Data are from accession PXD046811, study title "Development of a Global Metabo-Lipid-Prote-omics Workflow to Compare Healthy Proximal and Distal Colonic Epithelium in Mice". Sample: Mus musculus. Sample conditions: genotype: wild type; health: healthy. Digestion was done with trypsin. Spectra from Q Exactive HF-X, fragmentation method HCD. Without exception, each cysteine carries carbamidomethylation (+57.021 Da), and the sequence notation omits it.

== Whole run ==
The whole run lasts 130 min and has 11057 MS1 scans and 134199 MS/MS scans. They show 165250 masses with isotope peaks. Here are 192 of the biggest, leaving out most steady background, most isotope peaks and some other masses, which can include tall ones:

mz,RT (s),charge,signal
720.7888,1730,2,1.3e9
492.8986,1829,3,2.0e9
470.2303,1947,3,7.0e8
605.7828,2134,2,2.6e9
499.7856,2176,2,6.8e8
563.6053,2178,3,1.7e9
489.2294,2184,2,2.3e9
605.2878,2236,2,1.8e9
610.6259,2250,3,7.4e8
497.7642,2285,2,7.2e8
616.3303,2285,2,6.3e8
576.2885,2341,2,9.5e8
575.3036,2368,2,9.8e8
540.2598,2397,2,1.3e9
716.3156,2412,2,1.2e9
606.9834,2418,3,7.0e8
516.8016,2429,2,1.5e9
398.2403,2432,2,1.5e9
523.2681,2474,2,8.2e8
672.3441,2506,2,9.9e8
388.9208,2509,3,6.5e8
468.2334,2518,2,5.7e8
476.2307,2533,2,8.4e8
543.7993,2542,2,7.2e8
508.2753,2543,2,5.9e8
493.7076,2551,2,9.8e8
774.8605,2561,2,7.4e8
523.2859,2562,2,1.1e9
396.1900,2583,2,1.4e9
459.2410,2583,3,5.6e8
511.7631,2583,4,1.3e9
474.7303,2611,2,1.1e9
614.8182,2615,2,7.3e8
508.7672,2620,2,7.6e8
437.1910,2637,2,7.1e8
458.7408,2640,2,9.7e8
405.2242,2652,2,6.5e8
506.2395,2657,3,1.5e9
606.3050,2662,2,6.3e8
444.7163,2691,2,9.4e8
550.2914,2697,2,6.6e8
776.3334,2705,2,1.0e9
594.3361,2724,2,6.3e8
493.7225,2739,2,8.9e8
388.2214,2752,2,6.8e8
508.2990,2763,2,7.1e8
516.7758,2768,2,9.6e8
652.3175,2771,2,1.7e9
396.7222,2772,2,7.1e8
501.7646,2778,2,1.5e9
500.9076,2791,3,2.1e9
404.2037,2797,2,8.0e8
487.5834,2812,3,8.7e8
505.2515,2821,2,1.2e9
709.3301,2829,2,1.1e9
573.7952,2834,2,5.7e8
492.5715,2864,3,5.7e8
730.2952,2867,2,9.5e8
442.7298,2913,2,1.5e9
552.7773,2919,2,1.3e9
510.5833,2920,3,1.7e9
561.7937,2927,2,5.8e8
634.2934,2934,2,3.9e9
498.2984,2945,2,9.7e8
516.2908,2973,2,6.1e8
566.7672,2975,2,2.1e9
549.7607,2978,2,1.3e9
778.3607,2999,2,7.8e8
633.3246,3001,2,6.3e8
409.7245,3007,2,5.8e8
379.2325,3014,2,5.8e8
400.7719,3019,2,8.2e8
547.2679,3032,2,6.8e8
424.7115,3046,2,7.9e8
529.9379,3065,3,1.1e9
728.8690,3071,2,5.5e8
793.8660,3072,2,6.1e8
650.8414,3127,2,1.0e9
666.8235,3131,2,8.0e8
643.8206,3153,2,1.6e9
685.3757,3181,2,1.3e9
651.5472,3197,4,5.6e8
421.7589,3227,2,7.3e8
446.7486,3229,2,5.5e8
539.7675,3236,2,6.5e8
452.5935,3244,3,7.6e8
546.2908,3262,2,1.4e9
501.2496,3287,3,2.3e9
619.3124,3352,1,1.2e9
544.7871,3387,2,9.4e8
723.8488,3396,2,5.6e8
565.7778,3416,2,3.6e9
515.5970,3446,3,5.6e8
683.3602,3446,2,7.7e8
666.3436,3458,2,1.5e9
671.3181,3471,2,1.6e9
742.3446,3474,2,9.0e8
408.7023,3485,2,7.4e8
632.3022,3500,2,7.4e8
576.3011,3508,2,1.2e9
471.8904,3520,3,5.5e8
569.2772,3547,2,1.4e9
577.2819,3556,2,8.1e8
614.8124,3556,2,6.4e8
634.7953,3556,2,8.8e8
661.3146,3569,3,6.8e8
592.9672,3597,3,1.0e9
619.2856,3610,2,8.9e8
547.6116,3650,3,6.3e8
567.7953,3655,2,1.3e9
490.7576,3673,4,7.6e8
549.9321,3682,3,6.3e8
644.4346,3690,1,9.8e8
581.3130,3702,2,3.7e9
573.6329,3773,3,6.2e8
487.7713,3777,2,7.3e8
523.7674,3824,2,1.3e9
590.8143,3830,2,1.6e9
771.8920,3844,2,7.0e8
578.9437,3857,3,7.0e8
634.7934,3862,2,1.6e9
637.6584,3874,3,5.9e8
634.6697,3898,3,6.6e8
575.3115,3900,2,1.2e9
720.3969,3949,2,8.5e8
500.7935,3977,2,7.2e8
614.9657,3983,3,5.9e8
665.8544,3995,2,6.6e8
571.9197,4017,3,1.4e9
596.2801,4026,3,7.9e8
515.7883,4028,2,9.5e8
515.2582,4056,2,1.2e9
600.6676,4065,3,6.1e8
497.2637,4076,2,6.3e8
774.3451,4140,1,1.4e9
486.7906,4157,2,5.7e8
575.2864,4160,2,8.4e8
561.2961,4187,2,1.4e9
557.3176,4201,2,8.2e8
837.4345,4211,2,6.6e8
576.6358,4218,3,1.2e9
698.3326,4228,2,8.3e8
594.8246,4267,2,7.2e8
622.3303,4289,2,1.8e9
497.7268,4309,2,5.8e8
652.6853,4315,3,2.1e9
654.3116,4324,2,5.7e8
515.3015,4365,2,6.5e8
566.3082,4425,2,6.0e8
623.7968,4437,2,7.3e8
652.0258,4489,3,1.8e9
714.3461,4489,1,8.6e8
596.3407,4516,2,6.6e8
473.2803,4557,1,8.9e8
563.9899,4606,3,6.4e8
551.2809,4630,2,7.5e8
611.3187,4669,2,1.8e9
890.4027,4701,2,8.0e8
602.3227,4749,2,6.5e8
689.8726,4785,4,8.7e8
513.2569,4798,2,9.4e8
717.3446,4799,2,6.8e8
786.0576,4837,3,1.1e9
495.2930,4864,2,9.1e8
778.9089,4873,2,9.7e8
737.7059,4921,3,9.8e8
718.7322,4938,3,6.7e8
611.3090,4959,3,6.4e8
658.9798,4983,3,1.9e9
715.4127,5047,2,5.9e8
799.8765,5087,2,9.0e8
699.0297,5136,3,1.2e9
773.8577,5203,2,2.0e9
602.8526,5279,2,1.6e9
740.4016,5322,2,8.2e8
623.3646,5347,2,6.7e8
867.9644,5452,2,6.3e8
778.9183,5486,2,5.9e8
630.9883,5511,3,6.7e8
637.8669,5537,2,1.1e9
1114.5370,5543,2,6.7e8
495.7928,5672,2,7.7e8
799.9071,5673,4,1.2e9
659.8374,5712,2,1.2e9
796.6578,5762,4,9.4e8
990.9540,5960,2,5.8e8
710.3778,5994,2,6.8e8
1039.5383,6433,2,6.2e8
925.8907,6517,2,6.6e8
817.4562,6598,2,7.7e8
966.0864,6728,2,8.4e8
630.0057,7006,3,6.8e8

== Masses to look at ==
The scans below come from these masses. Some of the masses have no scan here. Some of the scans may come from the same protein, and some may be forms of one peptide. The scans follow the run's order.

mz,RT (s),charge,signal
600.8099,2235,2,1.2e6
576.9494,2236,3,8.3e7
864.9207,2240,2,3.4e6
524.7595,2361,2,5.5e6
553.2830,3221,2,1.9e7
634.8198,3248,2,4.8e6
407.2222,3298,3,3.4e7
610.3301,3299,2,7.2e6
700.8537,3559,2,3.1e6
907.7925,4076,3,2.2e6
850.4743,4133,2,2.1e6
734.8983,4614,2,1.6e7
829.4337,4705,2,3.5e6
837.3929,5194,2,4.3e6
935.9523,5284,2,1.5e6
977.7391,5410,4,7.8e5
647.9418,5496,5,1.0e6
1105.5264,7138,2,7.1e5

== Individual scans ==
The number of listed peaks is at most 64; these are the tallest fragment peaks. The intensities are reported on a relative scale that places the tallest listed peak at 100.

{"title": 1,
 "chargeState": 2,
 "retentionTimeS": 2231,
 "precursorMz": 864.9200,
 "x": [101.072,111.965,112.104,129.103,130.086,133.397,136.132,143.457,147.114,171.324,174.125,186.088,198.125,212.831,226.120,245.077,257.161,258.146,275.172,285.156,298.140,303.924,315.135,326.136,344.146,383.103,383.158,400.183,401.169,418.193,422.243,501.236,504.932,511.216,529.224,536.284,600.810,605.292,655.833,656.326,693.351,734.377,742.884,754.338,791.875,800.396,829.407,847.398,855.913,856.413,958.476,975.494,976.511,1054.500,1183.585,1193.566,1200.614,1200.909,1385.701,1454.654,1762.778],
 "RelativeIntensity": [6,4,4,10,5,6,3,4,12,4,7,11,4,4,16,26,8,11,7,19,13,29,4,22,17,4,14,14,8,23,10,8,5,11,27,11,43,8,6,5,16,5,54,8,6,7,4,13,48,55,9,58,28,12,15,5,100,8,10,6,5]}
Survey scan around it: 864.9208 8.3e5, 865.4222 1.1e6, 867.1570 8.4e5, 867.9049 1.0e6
Annotated peaks: 147.11 (y1) | 275.17 (y2) | 422.24 (y3) | 536.28 (y4) | 975.49 (y8) | 1200.61 (y10) | 600.81 (y10^2+) | 1385.70 (y12) | 693.35 (y12^2+) | 742.88 (y13^2+) | 800.40 (y14^2+) | 245.08 (b2) | 344.15 (b3) | 401.17 (b4) | 529.22 (b5) | 754.34 (b7) | 1193.57 (b11) | 1454.65 (b13) | 791.88 (b14^2+) | 129.10 (y1-H2O) | 130.09 (y1-NH3) | 257.16 (y2-H2O) | 258.15 (y2-NH3) | 958.48 (y8-NH3) | 1183.59 (y10-NH3) | 655.83 (y11-H2O^2+) | 656.33 (y11-NH3^2+) | 734.38 (y13-NH3^2+) | 326.14 (b3-H2O) | 383.16 (b4-H2O) | 511.22 (b5-H2O) | 855.91 (prec-H2O^2+) | 856.41 (prec-NH3^2+) | 186.09 (internal-GQ) | 198.13 (internal-QP-CO) | 226.12 (internal-QP) | 285.16 (internal-VGQ) | 400.18 (internal-DVGQ) | 101.07 (imm. Q)
Leading candidate: EDVGQPQPGRENFQK
Probability: 99%
Runners-up: n/a

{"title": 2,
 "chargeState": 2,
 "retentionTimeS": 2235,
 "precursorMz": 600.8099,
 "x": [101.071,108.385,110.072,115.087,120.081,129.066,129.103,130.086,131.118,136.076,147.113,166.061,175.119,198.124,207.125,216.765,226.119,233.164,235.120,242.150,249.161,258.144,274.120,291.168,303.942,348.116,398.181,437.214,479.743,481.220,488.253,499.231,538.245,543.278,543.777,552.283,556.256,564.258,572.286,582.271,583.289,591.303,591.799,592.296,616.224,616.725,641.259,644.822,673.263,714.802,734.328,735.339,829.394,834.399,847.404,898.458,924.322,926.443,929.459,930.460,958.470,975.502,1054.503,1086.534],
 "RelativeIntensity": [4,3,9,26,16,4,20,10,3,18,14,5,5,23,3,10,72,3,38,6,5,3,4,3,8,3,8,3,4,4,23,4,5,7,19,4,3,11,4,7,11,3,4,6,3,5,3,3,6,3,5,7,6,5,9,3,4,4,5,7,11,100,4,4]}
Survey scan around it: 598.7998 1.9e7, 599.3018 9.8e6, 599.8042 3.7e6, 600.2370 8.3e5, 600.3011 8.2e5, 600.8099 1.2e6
Against scan 1, the neutral mass is about 528.22 Da lighter. Shared peaks include scan 1's y1 and y8. Shifted by that mass: that scan's b7 to 226.12 (b2 here), b13 to 926.44 (b8 here).
Annotated peaks: 147.11 (y1) | 975.50 (y8) | 488.25 (y8^2+) | 552.28 (y9^2+) | 226.12 (b2) | 926.44 (b8) | 1054.50 (b9) | 129.10 (y1-H2O) | 130.09 (y1-NH3) | 258.14 (y2-NH3) | 958.47 (y8-NH3) | 479.74 (y8-NH3^2+) | 1086.53 (y9-NH3) | 543.28 (y9-H2O^2+) | 543.78 (y9-NH3^2+) | 198.12 (a2) | 898.46 (a8) | 591.80 (prec-H2O^2+) | 592.30 (prec-NH3^2+) | 101.07 (imm. Q) | 120.08 (imm. F)
Leading candidate: PQPGRENFQK
Probability: 65%
Runners-up: other (prob. 35%)

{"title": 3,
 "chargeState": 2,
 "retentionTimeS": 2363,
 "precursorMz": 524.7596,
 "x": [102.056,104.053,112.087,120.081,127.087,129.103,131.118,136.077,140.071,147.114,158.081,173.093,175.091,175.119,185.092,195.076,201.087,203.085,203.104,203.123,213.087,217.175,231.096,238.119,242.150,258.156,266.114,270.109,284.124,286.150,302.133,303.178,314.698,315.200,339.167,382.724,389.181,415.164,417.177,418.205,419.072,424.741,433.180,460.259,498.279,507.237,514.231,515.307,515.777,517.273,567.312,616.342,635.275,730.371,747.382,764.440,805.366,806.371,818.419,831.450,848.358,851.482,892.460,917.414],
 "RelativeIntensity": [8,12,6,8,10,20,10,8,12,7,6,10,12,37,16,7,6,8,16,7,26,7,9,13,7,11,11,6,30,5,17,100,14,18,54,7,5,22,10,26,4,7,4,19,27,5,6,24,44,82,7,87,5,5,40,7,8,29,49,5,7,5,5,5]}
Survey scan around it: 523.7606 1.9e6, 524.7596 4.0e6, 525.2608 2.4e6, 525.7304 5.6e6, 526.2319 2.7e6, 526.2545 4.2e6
Annotated peaks: 175.12 (y1) | 303.18 (y2) | 418.21 (y3) | 517.27 (y4) | 616.34 (y5) | 747.38 (y6) | 818.42 (y7) | 231.10 (b2) | 302.13 (b3) | 433.18 (b4) | 286.15 (y2-NH3) | 213.09 (b2-H2O) | 284.12 (b3-H2O) | 415.16 (b4-H2O) | 514.23 (b5-H2O) | 102.06 (a1) | 203.10 (a2) | 173.09 (internal-TA) | 175.09 (internal-AM-CO) | 203.09 (internal-AM) | 104.05 (imm. M) | 112.09 (imm. R-NH3)
Leading candidate: ETAMVVDQR
Probability: 99%
Runners-up: n/a

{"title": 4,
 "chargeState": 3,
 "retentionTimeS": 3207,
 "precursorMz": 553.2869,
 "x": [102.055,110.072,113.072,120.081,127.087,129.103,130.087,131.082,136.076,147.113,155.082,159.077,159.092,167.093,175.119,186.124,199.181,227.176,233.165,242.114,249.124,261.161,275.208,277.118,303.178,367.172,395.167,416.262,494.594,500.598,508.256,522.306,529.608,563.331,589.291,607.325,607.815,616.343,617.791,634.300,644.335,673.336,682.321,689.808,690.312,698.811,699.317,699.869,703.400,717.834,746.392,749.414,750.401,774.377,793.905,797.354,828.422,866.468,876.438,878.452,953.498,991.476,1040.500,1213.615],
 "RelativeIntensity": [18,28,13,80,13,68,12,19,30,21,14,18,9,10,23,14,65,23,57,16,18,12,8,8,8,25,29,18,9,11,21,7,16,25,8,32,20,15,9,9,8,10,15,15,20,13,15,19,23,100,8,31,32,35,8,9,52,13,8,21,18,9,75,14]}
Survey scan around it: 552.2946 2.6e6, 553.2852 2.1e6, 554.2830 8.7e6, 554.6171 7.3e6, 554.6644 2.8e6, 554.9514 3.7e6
Annotated peaks: 175.12 (y1) | 303.18 (y2) | 416.26 (y3) | 563.33 (y4) | 749.41 (y5) | 878.45 (y6) | 508.26 (y7^2+) | 1213.62 (y9) | 699.87 (y11^2+) | 500.60 (y12^3+) | 793.91 (y13^2+) | 529.61 (y13^3+) | 159.08 (b2) | 242.11 (b3-H2O) | 131.08 (a2) | 102.06 (imm. E) | 110.07 (imm. H) | 120.08 (imm. F) | 159.09 (imm. W)
Leading candidate: ASTGKPTHEWFLQR
Probability: 99%
Runners-up: n/a

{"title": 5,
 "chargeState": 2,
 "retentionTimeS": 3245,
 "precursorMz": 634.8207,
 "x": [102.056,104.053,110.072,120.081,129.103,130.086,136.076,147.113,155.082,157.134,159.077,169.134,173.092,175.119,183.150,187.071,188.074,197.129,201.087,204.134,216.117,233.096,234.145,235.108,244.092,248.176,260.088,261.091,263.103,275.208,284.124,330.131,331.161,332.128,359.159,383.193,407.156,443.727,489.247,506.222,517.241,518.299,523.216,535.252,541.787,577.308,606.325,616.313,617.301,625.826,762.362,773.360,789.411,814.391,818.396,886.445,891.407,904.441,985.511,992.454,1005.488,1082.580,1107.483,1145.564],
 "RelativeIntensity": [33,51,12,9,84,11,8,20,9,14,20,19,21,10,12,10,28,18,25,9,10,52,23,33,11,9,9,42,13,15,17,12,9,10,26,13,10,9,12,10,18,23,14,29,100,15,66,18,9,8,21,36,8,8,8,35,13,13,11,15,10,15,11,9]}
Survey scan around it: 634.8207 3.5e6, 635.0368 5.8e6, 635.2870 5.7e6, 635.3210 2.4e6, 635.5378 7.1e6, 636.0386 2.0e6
Annotated peaks: 147.11 (y1) | 234.15 (y2) | 523.22 (y4) | 773.36 (y6) | 886.45 (y7) | 443.73 (y7^2+) | 985.51 (y8) | 541.79 (y9^2+) | 577.31 (y10^2+) | 187.07 (b2) | 284.12 (b3) | 383.19 (b4) | 129.10 (y1-H2O) | 130.09 (y1-NH3) | 159.08 (a2) | 102.06 (imm. E) | 110.07 (imm. H)
Leading candidate: DAPVLHICESK
Probability: 99%
Runners-up: n/a
Apparently also in the isolation window: MEAEEVKEQINEDTEEDGGEKK [z=4] - 261.09 (b2) | 275.21 (y2) | 332.13 (b3) | 762.36 (y7) | 891.41 (y8) | 992.45 (y9) | 1107.48 (y10)

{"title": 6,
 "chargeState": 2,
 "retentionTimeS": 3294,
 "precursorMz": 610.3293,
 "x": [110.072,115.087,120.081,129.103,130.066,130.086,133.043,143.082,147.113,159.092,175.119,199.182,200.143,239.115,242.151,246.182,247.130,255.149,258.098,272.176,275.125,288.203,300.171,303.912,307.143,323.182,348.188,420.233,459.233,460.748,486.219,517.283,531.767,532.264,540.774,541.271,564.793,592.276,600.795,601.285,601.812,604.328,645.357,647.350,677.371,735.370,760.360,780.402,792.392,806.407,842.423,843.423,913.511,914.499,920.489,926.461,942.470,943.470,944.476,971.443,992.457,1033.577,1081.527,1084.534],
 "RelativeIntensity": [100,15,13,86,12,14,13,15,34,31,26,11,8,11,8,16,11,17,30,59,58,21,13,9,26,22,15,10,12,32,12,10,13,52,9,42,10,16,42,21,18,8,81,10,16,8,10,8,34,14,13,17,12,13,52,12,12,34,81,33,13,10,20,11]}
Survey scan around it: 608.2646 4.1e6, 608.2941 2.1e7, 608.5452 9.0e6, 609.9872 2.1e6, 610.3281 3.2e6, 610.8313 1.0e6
Annotated peaks: 147.11 (y1) | 307.14 (y2) | 420.23 (y3) | 677.37 (y6) | 792.39 (y7) | 920.49 (y8) | 460.75 (y8^2+) | 1033.58 (y9) | 517.28 (y9^2+) | 300.17 (b2) | 913.51 (b8) | 129.10 (y1-H2O) | 130.09 (y1-NH3) | 272.18 (a2) | 601.81 (prec-NH3^2+) | 133.04 (imm. C(cam)) | 159.09 (imm. W)
Leading candidate: WLKDGTVLCK
Probability: 99%
Runners-up: n/a
Apparently also in the isolation window: AASGTKEDPNLVPSISNK [z=3] - 143.08 (b2) | 348.19 (y3) | 645.36 (y6) | 971.44 (b10) | 1084.53 (b11)

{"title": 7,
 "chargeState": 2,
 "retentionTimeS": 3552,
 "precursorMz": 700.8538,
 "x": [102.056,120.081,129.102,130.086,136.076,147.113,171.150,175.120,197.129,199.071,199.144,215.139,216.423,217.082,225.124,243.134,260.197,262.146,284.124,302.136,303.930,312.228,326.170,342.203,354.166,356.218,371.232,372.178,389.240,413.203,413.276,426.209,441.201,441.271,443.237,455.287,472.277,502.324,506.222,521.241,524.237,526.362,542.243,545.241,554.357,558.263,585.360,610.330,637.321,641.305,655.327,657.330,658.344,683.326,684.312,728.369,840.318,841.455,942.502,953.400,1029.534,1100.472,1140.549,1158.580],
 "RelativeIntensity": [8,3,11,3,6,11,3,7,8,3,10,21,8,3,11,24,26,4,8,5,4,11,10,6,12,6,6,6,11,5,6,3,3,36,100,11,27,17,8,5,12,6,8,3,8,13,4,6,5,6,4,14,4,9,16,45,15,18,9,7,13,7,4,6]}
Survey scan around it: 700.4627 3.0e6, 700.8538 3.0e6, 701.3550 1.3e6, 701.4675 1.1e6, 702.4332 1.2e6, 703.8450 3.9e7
Annotated peaks: 175.12 (y1) | 443.24 (y4) | 558.26 (y5) | 657.33 (y6) | 728.37 (y7) | 841.46 (y8) | 942.50 (y9) | 1029.53 (y10) | 1158.58 (y11) | 243.13 (b2) | 372.18 (b3) | 426.21 (y4-NH3) | 225.12 (b2-H2O) | 354.17 (b3-H2O) | 441.20 (b4-H2O) | 542.24 (b5-H2O) | 655.33 (b6-H2O) | 102.06 (a1) | 215.14 (a2) | 199.07 (internal-ES-H2O) | 217.08 (internal-ES)
Leading candidate: ELESTIAVDPGNR
Probability: 99%
Runners-up: n/a

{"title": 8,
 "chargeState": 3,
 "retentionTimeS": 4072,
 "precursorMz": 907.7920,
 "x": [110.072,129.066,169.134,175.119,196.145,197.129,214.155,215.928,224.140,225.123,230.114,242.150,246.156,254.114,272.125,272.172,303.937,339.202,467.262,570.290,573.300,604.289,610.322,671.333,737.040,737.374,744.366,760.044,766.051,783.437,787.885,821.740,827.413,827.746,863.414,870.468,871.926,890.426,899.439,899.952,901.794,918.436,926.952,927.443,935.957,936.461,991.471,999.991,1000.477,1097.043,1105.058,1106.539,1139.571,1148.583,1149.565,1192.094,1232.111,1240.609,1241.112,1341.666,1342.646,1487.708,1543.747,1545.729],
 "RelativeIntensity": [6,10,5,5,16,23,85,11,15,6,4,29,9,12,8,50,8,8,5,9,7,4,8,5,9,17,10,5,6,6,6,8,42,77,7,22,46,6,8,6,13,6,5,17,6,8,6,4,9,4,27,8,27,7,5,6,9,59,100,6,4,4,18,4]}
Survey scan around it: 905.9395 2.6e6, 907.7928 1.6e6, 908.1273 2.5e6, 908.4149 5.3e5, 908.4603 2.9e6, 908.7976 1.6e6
Annotated peaks: 175.12 (y1) | 246.16 (y2) | 573.30 (y5) | 783.44 (y7) | 870.47 (y8) | 1139.57 (y11) | 570.29 (y11^2+) | 744.37 (y14^2+) | 787.89 (y15^2+) | 871.93 (y17^2+) | 935.96 (y18^2+) | 999.99 (y19^2+) | 1105.06 (y21^2+) | 1148.58 (y22^2+) | 1192.09 (y23^2+) | 1240.61 (y24^2+) | 827.41 (y24^3+) | 242.15 (b2) | 339.20 (b3) | 610.32 (b6) | 230.11 (y4-NH3^2+) | 863.41 (y17-NH3^2+) | 926.95 (y18-H2O^2+) | 927.44 (y18-NH3^2+) | 991.47 (y19-NH3^2+) | 1232.11 (y24-NH3^2+) | 224.14 (b2-H2O) | 225.12 (b2-NH3) | 214.16 (a2) | 901.79 (prec-H2O^3+) | 254.11 (internal-PSS-H2O) | 272.13 (internal-PSS) | 467.26 (internal-PLQQ) | 604.29 (internal-PASPNH) | 110.07 (imm. H) | 827.75 (y24^3+ M+1) | 936.46 (y18^2+ M+1) | 1241.11 (y24^2+ M+1)
Leading candidate: QIPSSPLQQPASPNHPGDSPLPTEAR
Probability: 99%
Runners-up: n/a

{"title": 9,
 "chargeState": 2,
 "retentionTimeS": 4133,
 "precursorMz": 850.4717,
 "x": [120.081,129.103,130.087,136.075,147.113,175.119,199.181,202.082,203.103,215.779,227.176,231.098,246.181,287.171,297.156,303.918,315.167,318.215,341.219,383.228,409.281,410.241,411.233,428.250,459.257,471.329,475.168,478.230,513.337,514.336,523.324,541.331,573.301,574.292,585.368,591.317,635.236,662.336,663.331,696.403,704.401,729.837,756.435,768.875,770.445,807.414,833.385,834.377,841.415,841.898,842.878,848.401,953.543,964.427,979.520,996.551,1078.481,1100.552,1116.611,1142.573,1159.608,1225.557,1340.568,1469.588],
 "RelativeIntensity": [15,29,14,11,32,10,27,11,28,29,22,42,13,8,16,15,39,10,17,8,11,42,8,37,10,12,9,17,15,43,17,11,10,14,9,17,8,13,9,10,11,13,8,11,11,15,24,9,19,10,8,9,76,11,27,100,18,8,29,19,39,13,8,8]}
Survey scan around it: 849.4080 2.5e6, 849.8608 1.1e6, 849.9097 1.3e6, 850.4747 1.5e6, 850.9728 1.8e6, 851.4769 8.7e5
Annotated peaks: 147.11 (y1) | 318.22 (y2) | 514.34 (y4) | 585.37 (y5) | 770.45 (y7) | 996.55 (y9) | 1159.61 (y10) | 227.18 (b2) | 341.22 (b3) | 428.25 (b4) | 541.33 (b5) | 704.40 (b6) | 129.10 (y1-H2O) | 130.09 (y1-NH3) | 696.40 (y6-NH3) | 979.52 (y9-NH3) | 1142.57 (y10-NH3) | 410.24 (b4-H2O) | 523.32 (b5-H2O) | 199.18 (a2) | 513.34 (a5) | 202.08 (internal-NS) | 297.16 (internal-QAP) | 315.17 (internal-INS) | 478.23 (internal-NSLY) | 136.08 (imm. Y)
Leading candidate: LINSLYPEGQAPVK[Carbamyl]K
Probability: 90%
Runners-up: n/a

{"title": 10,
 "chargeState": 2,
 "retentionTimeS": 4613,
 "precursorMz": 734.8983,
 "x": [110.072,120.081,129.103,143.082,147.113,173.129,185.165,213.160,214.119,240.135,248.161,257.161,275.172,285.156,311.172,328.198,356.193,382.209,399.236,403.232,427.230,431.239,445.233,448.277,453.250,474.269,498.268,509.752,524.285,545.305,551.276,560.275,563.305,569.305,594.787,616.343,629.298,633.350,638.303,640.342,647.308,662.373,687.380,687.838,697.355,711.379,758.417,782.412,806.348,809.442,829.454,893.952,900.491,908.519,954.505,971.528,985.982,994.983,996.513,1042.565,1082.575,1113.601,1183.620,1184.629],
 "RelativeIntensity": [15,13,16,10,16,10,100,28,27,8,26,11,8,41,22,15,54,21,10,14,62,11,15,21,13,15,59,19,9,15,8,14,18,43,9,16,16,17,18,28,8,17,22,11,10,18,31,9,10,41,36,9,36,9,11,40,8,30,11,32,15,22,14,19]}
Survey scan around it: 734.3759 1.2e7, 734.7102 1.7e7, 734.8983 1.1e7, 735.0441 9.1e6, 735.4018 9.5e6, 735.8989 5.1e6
Annotated peaks: 147.11 (y1) | 275.17 (y3) | 403.23 (y5) | 474.27 (y6) | 545.31 (y7) | 616.34 (y8) | 687.38 (y9) | 758.42 (y10) | 829.45 (y11) | 900.49 (y12) | 971.53 (y13) | 1042.57 (y14) | 1113.60 (y15) | 1184.63 (y16) | 143.08 (b2) | 214.12 (b3) | 285.16 (b4) | 356.19 (b5) | 427.23 (b6) | 498.27 (b7) | 569.31 (b8) | 640.34 (b9) | 711.38 (b10) | 782.41 (b11) | 129.10 (y1-H2O) | 257.16 (y3-H2O) | 328.20 (y4-H2O) | 954.51 (y13-NH3) | 399.24 (a6)
Leading candidate: AAAAAAAAAAAAAAAGAAGK
Probability: 99%
Runners-up: n/a

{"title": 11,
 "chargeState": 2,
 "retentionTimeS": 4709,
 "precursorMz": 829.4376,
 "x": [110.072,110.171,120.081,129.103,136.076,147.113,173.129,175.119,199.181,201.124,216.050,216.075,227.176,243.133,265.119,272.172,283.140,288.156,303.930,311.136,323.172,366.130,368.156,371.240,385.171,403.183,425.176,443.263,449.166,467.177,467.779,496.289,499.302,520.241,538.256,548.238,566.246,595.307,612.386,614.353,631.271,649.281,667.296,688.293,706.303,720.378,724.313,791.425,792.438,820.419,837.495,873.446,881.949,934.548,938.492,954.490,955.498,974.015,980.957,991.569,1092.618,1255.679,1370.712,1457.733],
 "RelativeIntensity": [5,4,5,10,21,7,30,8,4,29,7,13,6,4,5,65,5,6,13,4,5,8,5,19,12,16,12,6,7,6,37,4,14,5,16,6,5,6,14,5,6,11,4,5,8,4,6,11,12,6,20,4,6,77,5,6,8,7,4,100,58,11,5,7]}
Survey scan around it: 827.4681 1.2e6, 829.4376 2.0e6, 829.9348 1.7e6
Annotated peaks: 175.12 (y1) | 272.17 (y2) | 371.24 (y3) | 499.30 (y4) | 612.39 (y5) | 837.50 (y7) | 934.55 (y8) | 467.78 (y8^2+) | 991.57 (y9) | 496.29 (y9^2+) | 1092.62 (y10) | 1255.68 (y11) | 1370.71 (y12) | 1457.73 (y13) | 201.12 (b2) | 288.16 (b3) | 403.18 (b4) | 566.25 (b5) | 667.30 (b6) | 724.31 (b7) | 385.17 (b4-H2O) | 548.24 (b5-H2O) | 649.28 (b6-H2O) | 706.30 (b7-H2O) | 173.13 (a2) | 820.42 (prec-H2O^2+) | 265.12 (internal-YT) | 323.17 (internal-PPQ) | 366.13 (internal-SDY) | 467.18 (internal-SDYT) | 136.08 (imm. Y)
Leading candidate: SLSDYTGPPQLQVPR
Probability: 90%
Runners-up: n/a

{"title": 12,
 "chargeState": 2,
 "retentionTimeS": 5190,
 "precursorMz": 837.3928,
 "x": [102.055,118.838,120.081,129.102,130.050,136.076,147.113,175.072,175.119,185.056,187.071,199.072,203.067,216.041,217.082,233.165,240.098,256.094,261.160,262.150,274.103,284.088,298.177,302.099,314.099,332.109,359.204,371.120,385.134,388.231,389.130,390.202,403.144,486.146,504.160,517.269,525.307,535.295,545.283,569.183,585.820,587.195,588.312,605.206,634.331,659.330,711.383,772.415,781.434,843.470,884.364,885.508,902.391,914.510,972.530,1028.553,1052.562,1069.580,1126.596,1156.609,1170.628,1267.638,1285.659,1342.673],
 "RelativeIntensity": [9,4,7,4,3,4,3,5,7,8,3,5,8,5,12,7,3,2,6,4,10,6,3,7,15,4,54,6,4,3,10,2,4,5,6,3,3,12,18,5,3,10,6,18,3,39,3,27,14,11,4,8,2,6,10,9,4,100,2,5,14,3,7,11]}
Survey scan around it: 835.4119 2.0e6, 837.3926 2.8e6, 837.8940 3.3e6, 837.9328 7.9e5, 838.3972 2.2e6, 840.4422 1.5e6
Annotated peaks: 175.12 (y1) | 262.15 (y2) | 359.20 (y3) | 545.28 (y4) | 659.33 (y5) | 772.42 (y6) | 885.51 (y7) | 972.53 (y8) | 1069.58 (y9) | 535.30 (y9^2+) | 1170.63 (y10) | 585.82 (y10^2+) | 1285.66 (y11) | 1342.67 (y12) | 203.07 (b2) | 332.11 (b3) | 389.13 (b4) | 504.16 (b5) | 605.21 (b6) | 1052.56 (y9-NH3) | 1267.64 (y11-H2O) | 634.33 (y11-H2O^2+) | 185.06 (b2-H2O) | 314.10 (b3-H2O) | 371.12 (b4-H2O) | 486.15 (b5-H2O) | 587.20 (b6-H2O) | 884.36 (b9-H2O) | 175.07 (a2) | 187.07 (internal-EG) | 199.07 (internal-SE-H2O) | 217.08 (internal-SE) | 256.09 (internal-SEG-H2O) | 274.10 (internal-SEG) | 284.09 (internal-EGD-H2O) | 298.18 (internal-PSL) | 302.10 (internal-EGD) | 403.14 (internal-EGDT) | 525.31 (internal-PSLIN) | 711.38 (internal-PSLINW) | 102.06 (imm. E)
Leading candidate: DSEGDTPSLINWPSR
Probability: 99%
Runners-up: n/a
Apparently also in the isolation window: FLEQQNAALAAEVNR [z=2] - 261.16 (b2) | 388.23 (y3) | 390.20 (b3) | 588.31 (y5) | 843.47 (y8) | 914.51 (y9) | 1028.55 (y10) | 1156.61 (y11)

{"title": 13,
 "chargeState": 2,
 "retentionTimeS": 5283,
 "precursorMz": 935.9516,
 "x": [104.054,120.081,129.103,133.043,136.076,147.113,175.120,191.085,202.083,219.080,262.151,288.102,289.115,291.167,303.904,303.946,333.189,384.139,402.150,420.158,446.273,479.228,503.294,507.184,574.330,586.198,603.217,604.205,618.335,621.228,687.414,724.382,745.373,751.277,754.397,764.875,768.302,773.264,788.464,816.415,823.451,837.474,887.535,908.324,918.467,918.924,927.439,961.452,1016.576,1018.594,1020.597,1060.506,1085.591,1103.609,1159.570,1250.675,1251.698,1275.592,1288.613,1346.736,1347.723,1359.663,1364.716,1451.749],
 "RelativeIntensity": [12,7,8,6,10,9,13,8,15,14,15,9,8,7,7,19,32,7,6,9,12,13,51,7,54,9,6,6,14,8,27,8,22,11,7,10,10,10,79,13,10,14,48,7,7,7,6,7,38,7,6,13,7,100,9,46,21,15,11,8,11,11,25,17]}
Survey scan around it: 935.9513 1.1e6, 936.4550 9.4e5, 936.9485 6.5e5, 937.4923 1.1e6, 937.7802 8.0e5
Annotated peaks: 175.12 (y1) | 262.15 (y2) | 333.19 (y3) | 446.27 (y4) | 503.29 (y5) | 574.33 (y6) | 687.41 (y7) | 788.46 (y8) | 887.54 (y9) | 1016.58 (y10) | 1103.61 (y11) | 1250.68 (y12) | 1364.72 (y13) | 1451.75 (y14) | 219.08 (b2) | 420.16 (b4) | 507.18 (b5) | 621.23 (b6) | 768.30 (b7) | 1085.59 (y11-H2O) | 288.10 (b3-H2O) | 402.15 (b4-H2O) | 603.22 (b6-H2O) | 604.21 (b6-NH3) | 751.28 (b7-NH3) | 191.09 (a2) | 927.44 (prec-NH3^2+) | 202.08 (internal-SN) | 289.12 (internal-SSN) | 104.05 (imm. M) | 120.08 (imm. F)
Leading candidate: MSSNSNFSEVTLAGLASR
Probability: 99%
Runners-up: n/a

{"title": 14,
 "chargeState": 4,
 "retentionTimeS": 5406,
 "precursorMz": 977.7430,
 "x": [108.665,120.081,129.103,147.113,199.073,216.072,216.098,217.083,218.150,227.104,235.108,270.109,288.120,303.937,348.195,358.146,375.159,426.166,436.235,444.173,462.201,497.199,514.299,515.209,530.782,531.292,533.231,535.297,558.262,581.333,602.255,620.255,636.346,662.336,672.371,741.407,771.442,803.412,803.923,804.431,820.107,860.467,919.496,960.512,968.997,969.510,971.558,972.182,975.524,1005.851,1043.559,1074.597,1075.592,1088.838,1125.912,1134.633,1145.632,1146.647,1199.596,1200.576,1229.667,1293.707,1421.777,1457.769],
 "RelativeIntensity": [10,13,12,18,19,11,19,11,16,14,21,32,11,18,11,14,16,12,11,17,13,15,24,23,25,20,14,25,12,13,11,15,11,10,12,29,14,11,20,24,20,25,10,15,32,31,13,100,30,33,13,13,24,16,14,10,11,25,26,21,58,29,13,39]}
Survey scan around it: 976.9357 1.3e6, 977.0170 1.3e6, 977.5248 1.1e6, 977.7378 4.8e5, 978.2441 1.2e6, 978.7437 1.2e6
Annotated peaks: 147.11 (y1) | 514.30 (y5) | 672.37 (y7) | 771.44 (y8) | 971.56 (y10) | 1134.63 (y11) | 636.35 (y12^2+) | 741.41 (y14^2+) | 1229.67 (y23^2+) | 820.11 (y23^3+) | 1457.77 (y27^2+) | 972.18 (y27^3+) | 1005.85 (y28^3+) | 1043.56 (y29^3+) | 1125.91 (y31^3+) | 217.08 (b2) | 288.12 (b3) | 375.16 (b4) | 533.23 (b6) | 620.26 (b7) | 129.10 (y1-H2O) | 199.07 (b2-H2O) | 270.11 (b3-H2O) | 444.17 (b5-H2O) | 515.21 (b6-H2O) | 227.10 (internal-PE) | 358.15 (internal-PEM) | 462.20 (internal-SCLT)
Leading candidate: DTASSASCLTPEMVPEVHAISKDPLHYSIVSAPAAQK
Probability: 90%
Runners-up: n/a
Apparently also in the isolation window: SFIGQQFAVGSHIYSIAK [z=2] - 218.15 (y2) | 235.11 (b2) | 348.20 (b3) | 581.33 (y5) | 975.52 (y9) | 1074.60 (y10) | 1145.63 (y11)

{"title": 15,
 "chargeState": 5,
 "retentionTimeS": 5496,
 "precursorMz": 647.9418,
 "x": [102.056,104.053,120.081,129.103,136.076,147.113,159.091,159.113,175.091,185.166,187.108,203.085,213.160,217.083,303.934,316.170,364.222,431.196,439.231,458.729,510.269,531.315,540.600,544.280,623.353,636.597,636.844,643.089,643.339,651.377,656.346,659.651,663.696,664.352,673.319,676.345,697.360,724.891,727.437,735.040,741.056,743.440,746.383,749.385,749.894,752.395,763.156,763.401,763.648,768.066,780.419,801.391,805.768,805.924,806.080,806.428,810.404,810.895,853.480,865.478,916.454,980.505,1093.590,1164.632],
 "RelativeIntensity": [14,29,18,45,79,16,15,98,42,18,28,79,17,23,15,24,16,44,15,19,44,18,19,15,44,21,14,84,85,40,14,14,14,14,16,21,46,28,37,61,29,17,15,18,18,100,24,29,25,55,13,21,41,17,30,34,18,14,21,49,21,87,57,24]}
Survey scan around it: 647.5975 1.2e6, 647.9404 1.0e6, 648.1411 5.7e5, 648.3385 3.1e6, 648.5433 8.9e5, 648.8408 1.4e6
Annotated peaks: 147.11 (y1) | 746.38 (y6) | 663.70 (y18^3+) | 741.06 (y20^3+) | 643.34 (b5) | 916.45 (b7) | 458.73 (b7^2+) | 129.10 (y1-H2O) | 865.48 (y15-H2O^2+) | 104.05 (imm. M) | 120.08 (imm. F)
Leading candidate: NFRPQCLVMTGSPNSRPALLHLVHDFTK
Probability: 60%
Runners-up: SVVLMSHLGRPDGVPMPDKYSLEPVAAELK (prob. 15%); other (prob. 25%)
Apparently also in the isolation window: MALDIEIATYR [z=2] - 203.09 (b2) | 316.17 (b3) | 431.20 (b4) | 439.23 (y3) | 510.27 (y4) | 544.28 (b5) | 623.35 (y5) | 752.40 (y6) | 980.51 (y8) | 1093.59 (y9) | 1164.63 (y10)

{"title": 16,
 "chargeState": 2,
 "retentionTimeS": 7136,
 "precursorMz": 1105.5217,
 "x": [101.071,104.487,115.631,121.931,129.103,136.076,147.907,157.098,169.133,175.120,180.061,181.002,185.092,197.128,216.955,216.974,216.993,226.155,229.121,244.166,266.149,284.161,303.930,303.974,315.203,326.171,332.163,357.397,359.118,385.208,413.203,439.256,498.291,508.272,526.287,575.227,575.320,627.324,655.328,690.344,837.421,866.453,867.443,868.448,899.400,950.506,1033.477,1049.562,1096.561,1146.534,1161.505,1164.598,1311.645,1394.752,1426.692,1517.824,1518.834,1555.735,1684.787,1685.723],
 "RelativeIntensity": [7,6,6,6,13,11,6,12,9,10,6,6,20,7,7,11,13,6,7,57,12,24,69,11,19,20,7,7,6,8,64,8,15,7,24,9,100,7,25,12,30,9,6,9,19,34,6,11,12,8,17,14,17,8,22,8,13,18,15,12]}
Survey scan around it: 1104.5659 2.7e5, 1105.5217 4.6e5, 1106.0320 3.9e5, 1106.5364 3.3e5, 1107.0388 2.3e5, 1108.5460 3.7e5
Annotated peaks: 244.17 (y2) | 315.20 (y3) | 575.32 (y5) | 690.34 (y6) | 837.42 (y7) | 950.51 (y8) | 1049.56 (y9) | 1164.60 (y10) | 1426.69 (y12) | 1555.74 (y13) | 1684.79 (y14) | 185.09 (b2) | 284.16 (b3) | 413.20 (b4) | 526.29 (b5) | 655.33 (b6) | 899.40 (b8) | 1161.51 (b10) | 129.10 (y1-H2O) | 226.16 (y2-H2O) | 266.15 (b3-H2O) | 508.27 (b5-H2O) | 157.10 (a2) | 385.21 (a4) | 498.29 (a5) | 169.13 (internal-PV-CO) | 197.13 (internal-PV) | 229.12 (internal-VE) | 326.17 (internal-PVE) | 332.16 (internal-PYA) | 439.26 (internal-PVEL) | 136.08 (imm. Y)
Leading candidate: SPVELEEDFDVIFDPYAPK
Probability: 90%
Runners-up: n/a

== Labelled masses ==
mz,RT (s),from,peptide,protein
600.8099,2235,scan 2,PQPGRENFQK (uncertain),"Tagln2, if the peptide is right"
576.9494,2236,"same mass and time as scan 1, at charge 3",EDVGQPQPGRENFQK,Tagln2
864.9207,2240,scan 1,EDVGQPQPGRENFQK,Tagln2
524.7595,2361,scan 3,ETAMVVDQR,Dglucy
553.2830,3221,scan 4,ASTGKPTHEWFLQR,Svil
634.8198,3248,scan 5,DAPVLHICESK,Svil
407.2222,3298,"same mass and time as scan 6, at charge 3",WLKDGTVLCK,Tagln2
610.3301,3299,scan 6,WLKDGTVLCK,Tagln2
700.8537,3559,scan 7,ELESTIAVDPGNR,Dglucy
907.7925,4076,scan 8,QIPSSPLQQPASPNHPGDSPLPTEAR,Svil
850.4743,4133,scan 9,LINSLYPEGQAPVK[Carbamyl]K,Tagln2
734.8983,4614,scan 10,AAAAAAAAAAAAAAAGAAGK,Slc12a2
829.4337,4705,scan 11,SLSDYTGPPQLQVPR,Svil
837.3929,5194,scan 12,DSEGDTPSLINWPSR,Svil
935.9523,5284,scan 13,MSSNSNFSEVTLAGLASR,Svil
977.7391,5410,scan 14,DTASSASCLTPEMVPEVHAISKDPLHYSIVSAPAAQK,Dglucy
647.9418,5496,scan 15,NFRPQCLVMTGSPNSRPALLHLVHDFTK (uncertain),"Slc12a2, if the peptide is right"
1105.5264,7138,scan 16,SPVELEEDFDVIFDPYAPK,Svil

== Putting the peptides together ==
- Scans 1, 6 and 9: 3 peptides of Transgelin-2 (Tagln2, Q9WVA4). These scans cover residues 40-79 of its 199 residues. Scan 2 may belong here too.
- Scans 3, 7 and 14: 3 peptides of D-glutamate cyclase, mitochondrial (Dglucy, Q8BH86). These scans cover residues 259-295, 298-310 and 371-379 of its 617 residues.
- Scans 4, 5, 8, 11, 12, 13 and 16: 7 peptides of Supervillin (Svil, Q8K4L3). These scans cover residues 230-284, 396-406, 508-522, 1278-1296 and 1354-1371 of its 2170 residues.